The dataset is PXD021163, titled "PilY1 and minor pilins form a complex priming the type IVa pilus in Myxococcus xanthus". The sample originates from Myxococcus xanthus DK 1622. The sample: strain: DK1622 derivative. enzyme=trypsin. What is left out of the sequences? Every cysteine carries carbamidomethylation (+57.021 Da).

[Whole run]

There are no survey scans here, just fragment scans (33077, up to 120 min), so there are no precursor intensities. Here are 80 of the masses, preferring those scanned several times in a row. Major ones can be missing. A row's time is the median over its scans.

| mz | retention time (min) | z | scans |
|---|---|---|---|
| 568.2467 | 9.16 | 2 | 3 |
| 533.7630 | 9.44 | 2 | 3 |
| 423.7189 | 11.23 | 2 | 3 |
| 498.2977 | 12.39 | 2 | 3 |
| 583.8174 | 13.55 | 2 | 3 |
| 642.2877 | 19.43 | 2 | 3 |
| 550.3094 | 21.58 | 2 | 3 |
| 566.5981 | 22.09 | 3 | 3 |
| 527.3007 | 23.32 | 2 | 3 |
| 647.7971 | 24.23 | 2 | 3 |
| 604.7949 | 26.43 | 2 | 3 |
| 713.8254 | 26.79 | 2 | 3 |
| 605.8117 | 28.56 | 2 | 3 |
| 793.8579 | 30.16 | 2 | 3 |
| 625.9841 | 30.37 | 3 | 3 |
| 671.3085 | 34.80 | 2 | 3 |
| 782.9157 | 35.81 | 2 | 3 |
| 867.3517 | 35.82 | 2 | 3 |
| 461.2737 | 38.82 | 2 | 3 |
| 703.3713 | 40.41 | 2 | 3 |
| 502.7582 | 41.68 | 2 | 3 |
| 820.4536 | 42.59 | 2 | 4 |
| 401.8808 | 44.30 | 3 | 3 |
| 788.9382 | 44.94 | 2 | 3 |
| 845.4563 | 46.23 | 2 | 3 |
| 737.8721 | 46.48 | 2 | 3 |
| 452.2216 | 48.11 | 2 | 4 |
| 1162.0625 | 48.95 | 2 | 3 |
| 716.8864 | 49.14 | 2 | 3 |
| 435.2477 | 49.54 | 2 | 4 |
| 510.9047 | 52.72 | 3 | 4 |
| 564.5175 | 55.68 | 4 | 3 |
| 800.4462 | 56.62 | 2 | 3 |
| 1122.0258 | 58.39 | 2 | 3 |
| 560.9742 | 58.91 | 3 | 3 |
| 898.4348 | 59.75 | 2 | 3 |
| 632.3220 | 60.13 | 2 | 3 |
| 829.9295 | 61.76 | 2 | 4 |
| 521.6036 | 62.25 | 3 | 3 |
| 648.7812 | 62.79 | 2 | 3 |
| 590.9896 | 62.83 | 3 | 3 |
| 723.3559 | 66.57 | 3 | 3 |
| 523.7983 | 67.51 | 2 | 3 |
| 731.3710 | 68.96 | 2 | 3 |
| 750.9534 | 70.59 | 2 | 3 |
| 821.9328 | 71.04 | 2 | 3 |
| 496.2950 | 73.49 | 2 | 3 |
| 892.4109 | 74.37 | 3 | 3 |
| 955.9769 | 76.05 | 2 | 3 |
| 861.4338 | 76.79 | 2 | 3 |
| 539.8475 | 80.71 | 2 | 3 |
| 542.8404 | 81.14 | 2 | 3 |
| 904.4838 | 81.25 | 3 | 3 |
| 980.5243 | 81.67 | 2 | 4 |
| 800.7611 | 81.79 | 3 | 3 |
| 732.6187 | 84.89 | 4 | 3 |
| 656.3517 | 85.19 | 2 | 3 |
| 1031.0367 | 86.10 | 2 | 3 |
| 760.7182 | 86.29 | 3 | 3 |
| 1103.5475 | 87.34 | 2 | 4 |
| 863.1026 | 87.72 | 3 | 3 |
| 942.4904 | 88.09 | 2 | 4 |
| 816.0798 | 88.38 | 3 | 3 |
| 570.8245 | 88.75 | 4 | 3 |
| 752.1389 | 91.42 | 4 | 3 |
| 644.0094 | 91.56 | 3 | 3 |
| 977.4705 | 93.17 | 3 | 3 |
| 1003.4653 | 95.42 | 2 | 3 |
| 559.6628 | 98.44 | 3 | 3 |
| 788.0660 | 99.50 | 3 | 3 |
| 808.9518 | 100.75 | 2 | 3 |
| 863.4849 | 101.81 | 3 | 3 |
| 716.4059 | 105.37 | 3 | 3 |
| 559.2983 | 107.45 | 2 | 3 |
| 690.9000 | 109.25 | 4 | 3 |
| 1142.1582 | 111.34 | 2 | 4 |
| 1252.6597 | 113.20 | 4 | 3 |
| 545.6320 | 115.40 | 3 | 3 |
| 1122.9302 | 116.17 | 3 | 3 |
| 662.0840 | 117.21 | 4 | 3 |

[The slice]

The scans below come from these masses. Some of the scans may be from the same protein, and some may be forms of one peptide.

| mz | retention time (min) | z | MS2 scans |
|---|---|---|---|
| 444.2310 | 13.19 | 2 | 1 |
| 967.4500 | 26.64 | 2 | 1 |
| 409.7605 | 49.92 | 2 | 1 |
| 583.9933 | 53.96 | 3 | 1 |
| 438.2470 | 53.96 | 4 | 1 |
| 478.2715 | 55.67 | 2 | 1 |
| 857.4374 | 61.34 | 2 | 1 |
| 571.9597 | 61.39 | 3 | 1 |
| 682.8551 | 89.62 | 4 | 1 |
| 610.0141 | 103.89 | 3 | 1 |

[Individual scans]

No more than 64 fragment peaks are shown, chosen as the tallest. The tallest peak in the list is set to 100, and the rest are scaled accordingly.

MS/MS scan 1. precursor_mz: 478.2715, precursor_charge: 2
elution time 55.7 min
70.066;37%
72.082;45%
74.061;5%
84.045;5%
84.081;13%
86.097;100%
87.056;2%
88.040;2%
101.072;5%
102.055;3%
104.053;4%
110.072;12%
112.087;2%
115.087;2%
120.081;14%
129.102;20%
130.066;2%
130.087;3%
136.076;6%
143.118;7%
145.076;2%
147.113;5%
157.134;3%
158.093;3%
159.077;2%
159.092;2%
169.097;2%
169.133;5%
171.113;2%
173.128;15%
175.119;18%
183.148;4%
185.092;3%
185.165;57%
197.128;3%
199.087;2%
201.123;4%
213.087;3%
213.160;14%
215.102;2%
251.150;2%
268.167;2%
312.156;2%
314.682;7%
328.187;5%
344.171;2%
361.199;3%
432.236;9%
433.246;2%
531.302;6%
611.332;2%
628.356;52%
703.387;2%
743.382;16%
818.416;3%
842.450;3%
What each peak is: 175.119 is y(1) +R, 361.199 is y(2) +W, 432.236 is y(3) +A, 531.302 is y(4) +V, 628.356 is y(5) +P, 314.682 is y(5)++, 743.382 is y(6) +D, 842.450 is y(7) +V, 213.160 is b(2) +LV, 328.187 is b(3) +D, 158.093 is y(1)-NH3, 344.171 is y(2)-NH3, 611.332 is y(5)-NH3, 185.165 is a(2), 143.118 is VA-CO internal, 169.133 is PV-CO internal, 171.113 is VA internal, 185.092 is DP-CO internal, 197.128 is PV internal, 213.087 is DP internal, 215.102 is VD internal, 268.167 is PVA internal, 312.156 is VDP internal, 70.066 is immonium P, 72.082 is immonium V, 86.097 is immonium L/I, 88.040 is immonium D, 112.087 is immonium R-NH3, 159.092 is immonium W
Leading candidate: LVDPVAWR 99%
Source protein: Aldehyde dehydrogenase (MXAN_0626, Q1DEM9)

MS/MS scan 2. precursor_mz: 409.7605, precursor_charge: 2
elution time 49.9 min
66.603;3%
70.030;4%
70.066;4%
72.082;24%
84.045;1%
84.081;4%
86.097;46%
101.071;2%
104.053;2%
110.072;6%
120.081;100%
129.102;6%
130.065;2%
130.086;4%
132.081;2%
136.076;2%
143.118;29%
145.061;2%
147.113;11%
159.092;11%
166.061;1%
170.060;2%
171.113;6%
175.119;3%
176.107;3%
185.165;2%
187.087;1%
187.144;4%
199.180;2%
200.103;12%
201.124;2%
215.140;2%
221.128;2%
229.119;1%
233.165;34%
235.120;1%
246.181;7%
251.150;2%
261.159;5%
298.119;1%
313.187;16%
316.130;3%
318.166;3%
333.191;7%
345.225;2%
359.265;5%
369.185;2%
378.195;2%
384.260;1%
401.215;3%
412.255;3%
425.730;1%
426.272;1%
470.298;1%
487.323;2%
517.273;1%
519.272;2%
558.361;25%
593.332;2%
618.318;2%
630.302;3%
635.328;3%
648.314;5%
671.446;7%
What each peak is: 147.113 is y(1) +K, 246.181 is y(2) +V, 359.265 is y(3) +L, 487.323 is y(4) +Q, 558.361 is y(5) +A, 671.446 is y(6) +L, 261.159 is b(2) +FL, 129.102 is y(1)-H2O, 130.086 is y(1)-NH3, 470.298 is y(4)-NH3, 233.165 is a(2), 200.103 is AQ internal, 313.187 is LAQ internal, 412.255 is AQLV internal, 426.272 is LAQL internal, 72.082 is immonium V, 84.045 is immonium Q-NH3, 84.081 is immonium K-NH3, 86.097 is immonium L/I, 101.071 is immonium Q, 120.081 is immonium F
Leading candidate: FLAQLVK 99%
Source protein: Aldehyde dehydrogenase (MXAN_0626, Q1DEM9)

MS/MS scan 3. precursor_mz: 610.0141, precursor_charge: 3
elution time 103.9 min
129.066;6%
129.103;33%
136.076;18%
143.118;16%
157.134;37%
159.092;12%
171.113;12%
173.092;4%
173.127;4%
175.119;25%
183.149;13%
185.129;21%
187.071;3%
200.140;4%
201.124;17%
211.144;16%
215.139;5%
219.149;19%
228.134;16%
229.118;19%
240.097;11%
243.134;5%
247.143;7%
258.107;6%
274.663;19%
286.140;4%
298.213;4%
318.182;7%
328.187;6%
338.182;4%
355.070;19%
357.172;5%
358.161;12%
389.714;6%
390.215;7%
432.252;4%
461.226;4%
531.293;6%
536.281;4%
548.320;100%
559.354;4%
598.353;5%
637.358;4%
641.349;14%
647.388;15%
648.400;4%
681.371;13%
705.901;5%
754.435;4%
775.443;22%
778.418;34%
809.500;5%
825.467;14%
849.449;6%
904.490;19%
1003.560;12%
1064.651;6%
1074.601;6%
What each peak is: 175.119 is y(1) +R, 338.182 is y(2) +Y, 548.320 is y(4) +PL, 274.663 is y(4)++, 647.388 is y(5) +V, 775.443 is y(6) +Q, 904.490 is y(7) +E, 1003.560 is y(8) +V, 1074.601 is y(9) +A, 185.129 is b(2) +AL, 298.213 is b(3) +L, 641.349 is b(6) +EDV, 754.435 is b(7) +L, 825.467 is b(8) +A, 531.293 is y(4)-NH3, 157.134 is a(2), 143.118 is AV-CO internal, 171.113 is AV internal, 183.149 is PL-CO internal, 200.140 is QV-CO internal, 201.124 is VE-CO internal, 211.144 is PL internal, 215.139 is LE-CO internal, 228.134 is QV internal, 229.118 is VE internal, 240.097 is EQ-H2O internal, 243.134 is LE internal, 258.107 is EQ internal, 328.187 is DVL internal, 358.161 is LED internal, 136.076 is immonium Y
Leading candidate: ALLEDVLAVEQVPLYR 99%
Source protein: DUSAM domain-containing protein (MXAN_1118, Q1DD95)

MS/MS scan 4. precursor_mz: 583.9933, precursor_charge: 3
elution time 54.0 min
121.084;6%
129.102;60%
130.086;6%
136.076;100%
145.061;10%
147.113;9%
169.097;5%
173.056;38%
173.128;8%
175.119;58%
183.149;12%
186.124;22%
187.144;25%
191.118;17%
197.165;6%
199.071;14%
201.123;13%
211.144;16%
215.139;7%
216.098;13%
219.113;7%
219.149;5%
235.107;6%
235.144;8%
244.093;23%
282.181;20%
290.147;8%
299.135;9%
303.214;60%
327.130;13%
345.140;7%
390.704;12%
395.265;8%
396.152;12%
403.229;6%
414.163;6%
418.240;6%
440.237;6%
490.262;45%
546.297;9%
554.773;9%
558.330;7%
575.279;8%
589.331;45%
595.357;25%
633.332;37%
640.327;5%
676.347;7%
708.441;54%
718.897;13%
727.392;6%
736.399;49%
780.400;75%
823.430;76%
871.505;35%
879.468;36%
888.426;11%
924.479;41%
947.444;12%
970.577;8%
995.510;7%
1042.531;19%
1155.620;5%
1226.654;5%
What each peak is: 175.119 is y(1) +R, 303.214 is y(2) +K, 418.240 is y(3) +D, 546.297 is y(4) +Q, 633.332 is y(5) +S, 780.400 is y(6) +F, 390.704 is y(6)++, 879.468 is y(7) +V, 440.237 is y(7)++, 1042.531 is y(8) +Y, 1155.620 is y(9) +L, 1226.654 is y(10) +A, 718.897 is y(12)++ +PL, 595.357 is b(7), 708.441 is b(8) +L, 871.505 is b(9) +Y, 970.577 is b(10) +V, 183.149 is PL-CO internal, 186.124 is GK internal, 211.144 is PL internal, 216.098 is SQ internal, 235.107 is FS internal, 244.093 is QD internal, 282.181 is PLA internal, 395.265 is PLAL internal, 558.330 is PLALY internal, 136.076 is immonium Y
Leading candidate: AGGKPLALYVFSQDKR 99%
Source protein: Aldehyde dehydrogenase (MXAN_0626, Q1DEM9)

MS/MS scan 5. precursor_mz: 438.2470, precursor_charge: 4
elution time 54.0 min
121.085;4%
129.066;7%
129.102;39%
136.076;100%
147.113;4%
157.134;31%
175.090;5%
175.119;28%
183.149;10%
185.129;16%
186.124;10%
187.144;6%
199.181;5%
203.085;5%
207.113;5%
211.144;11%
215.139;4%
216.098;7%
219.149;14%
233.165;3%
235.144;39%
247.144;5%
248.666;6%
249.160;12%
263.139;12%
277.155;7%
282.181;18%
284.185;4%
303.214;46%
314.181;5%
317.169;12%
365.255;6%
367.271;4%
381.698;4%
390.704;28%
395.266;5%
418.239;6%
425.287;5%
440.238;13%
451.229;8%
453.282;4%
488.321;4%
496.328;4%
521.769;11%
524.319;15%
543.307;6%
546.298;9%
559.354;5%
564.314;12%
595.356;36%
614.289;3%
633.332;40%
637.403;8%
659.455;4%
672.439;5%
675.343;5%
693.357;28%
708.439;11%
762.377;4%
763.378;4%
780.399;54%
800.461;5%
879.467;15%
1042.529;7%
The same neutral mass as scan 4, in a different charge state and at about the same time. Shared peaks include scan 4's y(3), y(4), y(5), y(6), y(6)++, y(7), y(7)++ and y(8).
What each peak is: 175.119 is y(1) +R, 303.214 is y(2) +K, 418.239 is y(3) +D, 546.298 is y(4) +Q, 633.332 is y(5) +S, 317.169 is y(5)++, 780.399 is y(6) +F, 390.704 is y(6)++, 879.467 is y(7) +V, 440.238 is y(7)++, 1042.529 is y(8) +Y, 521.769 is y(8)++, 129.066 is b(2) +AG, 314.181 is b(4) +GK, 524.319 is b(6) +PL, 595.356 is b(7) +A, 708.439 is b(8) +L, 763.378 is y(6)-NH3, 381.698 is y(6)-H2O++, 496.328 is a(6), 157.134 is LA-CO internal, 183.149 is PL-CO internal, 185.129 is LA internal, 186.124 is GK internal, 211.144 is PL internal, 216.098 is SQ internal, 219.149 is VF-CO internal, 235.144 is YV-CO internal, 247.144 is VF internal, 249.160 is LY-CO internal, 263.139 is YV internal, 277.155 is LY internal, 282.181 is PLA internal, 395.266 is PLAL internal, 136.076 is immonium Y
Leading candidate: AGGKPLALYVFSQDKR 99%
Source protein: Aldehyde dehydrogenase (MXAN_0626, Q1DEM9)

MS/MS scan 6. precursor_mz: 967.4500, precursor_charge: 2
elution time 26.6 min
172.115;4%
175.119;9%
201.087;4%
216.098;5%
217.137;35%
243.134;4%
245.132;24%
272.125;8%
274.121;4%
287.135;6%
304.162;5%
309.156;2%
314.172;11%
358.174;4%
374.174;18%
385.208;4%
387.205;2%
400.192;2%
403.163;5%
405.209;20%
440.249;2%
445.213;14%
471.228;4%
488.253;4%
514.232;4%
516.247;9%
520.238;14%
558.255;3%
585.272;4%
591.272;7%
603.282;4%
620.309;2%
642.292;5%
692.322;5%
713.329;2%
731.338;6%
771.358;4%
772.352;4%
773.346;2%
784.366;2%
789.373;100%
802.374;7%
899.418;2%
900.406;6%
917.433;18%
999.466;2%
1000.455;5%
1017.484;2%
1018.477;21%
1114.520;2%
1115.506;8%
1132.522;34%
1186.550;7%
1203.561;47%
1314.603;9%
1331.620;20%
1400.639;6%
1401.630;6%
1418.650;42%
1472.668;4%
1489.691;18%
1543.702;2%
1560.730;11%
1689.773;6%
What each peak is: 175.119 is y(1) +R, 304.162 is y(2) +E, 405.209 is y(3) +T, 520.238 is y(4) +D, 591.272 is y(5) +A, 692.322 is y(6) +T, 789.373 is y(7) +P, 917.433 is y(8) +Q, 1018.477 is y(9) +T, 1132.522 is y(10) +N, 1203.561 is y(11) +A, 1331.620 is y(12) +Q, 1418.650 is y(13) +S, 1489.691 is y(14) +A, 1560.730 is y(15) +A, 1689.773 is y(16) +E, 245.132 is b(2) +ML, 374.174 is b(3) +E, 445.213 is b(4) +A, 516.247 is b(5) +A, 603.282 is b(6) +S, 731.338 is b(7) +Q, 802.374 is b(8) +A, 287.135 is y(2)-NH3, 771.358 is y(7)-H2O, 772.352 is y(7)-NH3, 899.418 is y(8)-H2O, 900.406 is y(8)-NH3, 1114.520 is y(10)-H2O, 1115.506 is y(10)-NH3, 558.255 is y(10)-NH3++, 1314.603 is y(12)-NH3, 1400.639 is y(13)-H2O, 1401.630 is y(13)-NH3, 1472.668 is y(14)-NH3, 1543.702 is y(15)-NH3, 585.272 is b(6)-H2O, 713.329 is b(7)-H2O, 784.366 is b(8)-H2O, 999.466 is b(10)-H2O, 217.137 is a(2), 488.253 is a(5), 201.087 is EA internal, 216.098 is SQ internal, 243.134 is LE internal, 272.125 is EAA internal, 314.172 is LEA internal, 358.174 is AASQ internal, 385.208 is LEAA internal
Leading candidate: MLEAASQANTQPTADTER 99%
Source protein: Aldehyde dehydrogenase (MXAN_0626, Q1DEM9)

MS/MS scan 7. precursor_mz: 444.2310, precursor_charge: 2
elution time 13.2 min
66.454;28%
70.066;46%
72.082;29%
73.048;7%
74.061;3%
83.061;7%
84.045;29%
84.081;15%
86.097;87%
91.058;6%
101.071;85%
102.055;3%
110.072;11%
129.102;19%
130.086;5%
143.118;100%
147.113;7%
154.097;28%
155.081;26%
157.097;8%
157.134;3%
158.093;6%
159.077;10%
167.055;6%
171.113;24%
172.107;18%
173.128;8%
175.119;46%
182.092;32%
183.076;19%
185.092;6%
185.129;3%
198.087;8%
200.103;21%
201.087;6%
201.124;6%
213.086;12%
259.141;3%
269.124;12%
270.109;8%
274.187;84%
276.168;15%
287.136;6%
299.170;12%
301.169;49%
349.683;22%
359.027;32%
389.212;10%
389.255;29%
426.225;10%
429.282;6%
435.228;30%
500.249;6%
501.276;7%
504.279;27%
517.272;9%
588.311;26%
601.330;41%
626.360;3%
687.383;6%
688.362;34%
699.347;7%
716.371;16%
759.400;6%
What each peak is: 175.119 is y(1) +R, 276.168 is y(2) +T, 389.255 is y(3) +L, 504.279 is y(4) +D, 601.330 is y(5) +P, 301.169 is y(5)++, 688.362 is y(6) +S, 759.400 is y(7) +A, 200.103 is b(2) +QA, 287.136 is b(3) +S, 158.093 is y(1)-NH3, 182.092 is b(2)-H2O, 183.076 is b(2)-NH3, 269.124 is b(3)-H2O, 270.109 is b(3)-NH3, 101.071 is a(1), 172.107 is a(2), 259.141 is a(3), 435.228 is parent-H2O++, 157.097 is SP-CO internal, 159.077 is AS internal, 185.092 is SP internal, 213.086 is PD internal, 70.066 is immonium P, 74.061 is immonium T, 84.045 is immonium Q-NH3, 86.097 is immonium L/I
Leading candidate: QASPDLTR 99%
Source protein: Aldehyde dehydrogenase (MXAN_0626, Q1DEM9)

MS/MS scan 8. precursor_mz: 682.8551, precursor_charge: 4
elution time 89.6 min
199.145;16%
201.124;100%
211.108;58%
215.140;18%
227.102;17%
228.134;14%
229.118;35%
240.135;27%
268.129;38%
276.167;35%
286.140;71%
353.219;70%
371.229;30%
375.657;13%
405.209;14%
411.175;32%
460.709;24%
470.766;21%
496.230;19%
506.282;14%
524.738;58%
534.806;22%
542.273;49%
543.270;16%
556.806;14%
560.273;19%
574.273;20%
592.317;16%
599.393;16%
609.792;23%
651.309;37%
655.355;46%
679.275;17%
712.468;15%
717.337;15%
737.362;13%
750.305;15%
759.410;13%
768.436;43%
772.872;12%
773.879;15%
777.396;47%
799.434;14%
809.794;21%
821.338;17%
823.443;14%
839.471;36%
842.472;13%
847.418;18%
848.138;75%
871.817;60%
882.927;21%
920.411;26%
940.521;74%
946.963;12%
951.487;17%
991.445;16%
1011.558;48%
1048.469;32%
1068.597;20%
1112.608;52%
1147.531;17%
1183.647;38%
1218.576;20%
What each peak is: 276.167 is y(2) +TR, 405.209 is y(3) +E, 542.273 is y(4) +H, 655.355 is y(5) +L, 768.436 is y(6) +L, 839.471 is y(7) +A, 940.521 is y(8) +T, 470.766 is y(8)++, 1011.558 is y(9) +A, 506.282 is y(9)++, 1112.608 is y(10) +T, 556.806 is y(10)++, 1183.647 is y(11) +A, 777.396 is y(23)+++, 229.118 is b(2) +EV, 286.140 is b(3) +G, 211.108 is b(2)-H2O, 268.129 is b(3)-H2O, 201.124 is a(2), 227.102 is PE internal, 228.134 is VAG internal
Leading candidate: EVGIPEEDAHAAVAGVATATALLHETR 99%
Source protein: DUSAM domain-containing protein (MXAN_1118, Q1DD95)

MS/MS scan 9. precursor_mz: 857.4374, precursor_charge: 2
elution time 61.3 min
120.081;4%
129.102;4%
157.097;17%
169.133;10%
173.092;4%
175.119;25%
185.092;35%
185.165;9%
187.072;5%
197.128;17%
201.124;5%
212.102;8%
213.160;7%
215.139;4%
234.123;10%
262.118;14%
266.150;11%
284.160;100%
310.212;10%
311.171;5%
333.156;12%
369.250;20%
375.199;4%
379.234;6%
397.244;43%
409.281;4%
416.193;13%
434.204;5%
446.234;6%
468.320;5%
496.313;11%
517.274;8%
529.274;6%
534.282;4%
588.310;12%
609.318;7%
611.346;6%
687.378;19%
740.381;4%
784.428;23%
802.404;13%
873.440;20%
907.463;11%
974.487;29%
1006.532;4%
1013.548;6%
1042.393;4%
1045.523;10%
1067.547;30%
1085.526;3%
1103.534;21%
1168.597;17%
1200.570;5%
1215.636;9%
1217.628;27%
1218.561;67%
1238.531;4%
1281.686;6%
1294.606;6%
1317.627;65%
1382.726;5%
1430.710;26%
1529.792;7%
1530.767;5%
What each peak is: 175.119 is y(1) +R, 375.199 is y(3) +AE, 446.234 is y(4) +A, 517.274 is y(5) +A, 588.310 is y(6) +A, 687.378 is y(7) +V, 802.404 is y(8) +D, 873.440 is y(9) +A, 974.487 is y(10) +T, 1103.534 is y(11) +E, 1218.561 is y(12) +D, 1317.627 is y(13) +V, 1430.710 is y(14) +I, 1529.792 is y(15) +V, 185.092 is b(2) +SP, 284.160 is b(3) +V, 397.244 is b(4) +I, 496.313 is b(5) +V, 740.381 is b(7) +DE, 1085.526 is y(11)-H2O, 266.150 is b(3)-H2O, 379.234 is b(4)-H2O, 157.097 is a(2), 369.250 is a(4), 468.320 is a(5), 169.133 is PV-CO internal, 173.092 is TA internal, 185.165 is VI-CO internal, 187.072 is AD internal, 197.128 is PV internal, 213.160 is VI internal, 310.212 is PVI internal, 409.281 is PVIV internal
Leading candidate: SPVIVDETADVAAAAER 99%
Source protein: Aldehyde dehydrogenase (MXAN_0626, Q1DEM9)

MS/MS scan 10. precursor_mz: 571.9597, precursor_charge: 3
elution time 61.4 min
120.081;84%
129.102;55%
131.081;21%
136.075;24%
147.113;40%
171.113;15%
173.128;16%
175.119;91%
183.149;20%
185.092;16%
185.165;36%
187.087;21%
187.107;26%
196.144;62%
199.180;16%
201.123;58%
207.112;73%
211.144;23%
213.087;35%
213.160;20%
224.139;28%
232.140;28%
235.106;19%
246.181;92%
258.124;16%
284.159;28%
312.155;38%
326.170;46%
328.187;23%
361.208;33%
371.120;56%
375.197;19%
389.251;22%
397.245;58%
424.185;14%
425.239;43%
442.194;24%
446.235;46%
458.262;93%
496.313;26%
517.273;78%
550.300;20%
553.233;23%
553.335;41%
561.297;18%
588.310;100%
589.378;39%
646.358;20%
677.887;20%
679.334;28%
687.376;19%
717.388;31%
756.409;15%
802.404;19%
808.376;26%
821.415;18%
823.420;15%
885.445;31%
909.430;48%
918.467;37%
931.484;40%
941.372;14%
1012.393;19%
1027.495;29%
Same neutral mass as scan 9, at another charge and at about the same time. Recurring here: that scan's b(5), y(1), y(3), y(4), y(5), y(6), y(7) and y(8).
What each peak is: 175.119 is y(1) +R, 375.197 is y(3) +AE, 446.235 is y(4) +A, 517.273 is y(5) +A, 588.310 is y(6) +A, 687.376 is y(7) +V, 802.404 is y(8) +D, 185.092 is b(2) +SP, 284.159 is b(3) +V, 397.245 is b(4) +I, 496.313 is b(5) +V, 1027.495 is b(10), 823.420 is b(8)-H2O, 328.187 is IVD internal
Leading candidate: SPVIVDETADVAAAAER 99%
Source protein: Aldehyde dehydrogenase (MXAN_0626, Q1DEM9)

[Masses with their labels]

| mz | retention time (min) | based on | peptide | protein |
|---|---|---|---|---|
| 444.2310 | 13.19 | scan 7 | QASPDLTR | Aldehyde dehydrogenase (Q1DEM9) |
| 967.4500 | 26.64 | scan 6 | MLEAASQANTQPTADTER | Aldehyde dehydrogenase (Q1DEM9) |
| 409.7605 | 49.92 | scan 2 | FLAQLVK | Aldehyde dehydrogenase (Q1DEM9) |
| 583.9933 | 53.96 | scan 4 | AGGKPLALYVFSQDKR | Aldehyde dehydrogenase (Q1DEM9) |
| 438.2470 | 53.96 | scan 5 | AGGKPLALYVFSQDKR | Aldehyde dehydrogenase (Q1DEM9) |
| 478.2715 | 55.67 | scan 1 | LVDPVAWR | Aldehyde dehydrogenase (Q1DEM9) |
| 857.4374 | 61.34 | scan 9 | SPVIVDETADVAAAAER | Aldehyde dehydrogenase (Q1DEM9) |
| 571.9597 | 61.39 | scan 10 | SPVIVDETADVAAAAER | Aldehyde dehydrogenase (Q1DEM9) |
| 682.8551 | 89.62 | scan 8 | EVGIPEEDAHAAVAGVATATALLHETR | DUSAM domain-containing protein (Q1DD95) |
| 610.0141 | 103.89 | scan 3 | ALLEDVLAVEQVPLYR | DUSAM domain-containing protein (Q1DD95) |

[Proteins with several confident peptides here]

- Scans 1, 2, 4, 5, 6, 7, 9 and 10: 6 peptides of Aldehyde dehydrogenase (MXAN_0626, Q1DEM9). These scans cover residues 1-18, 164-170, 230-246, 295-310 and 380-395 of its 483 residues.
- Scans 3 and 8: 2 peptides of DUSAM domain-containing protein (MXAN_1118, Q1DD95). These scans cover residues 39-65 and 96-111 of its 122 residues.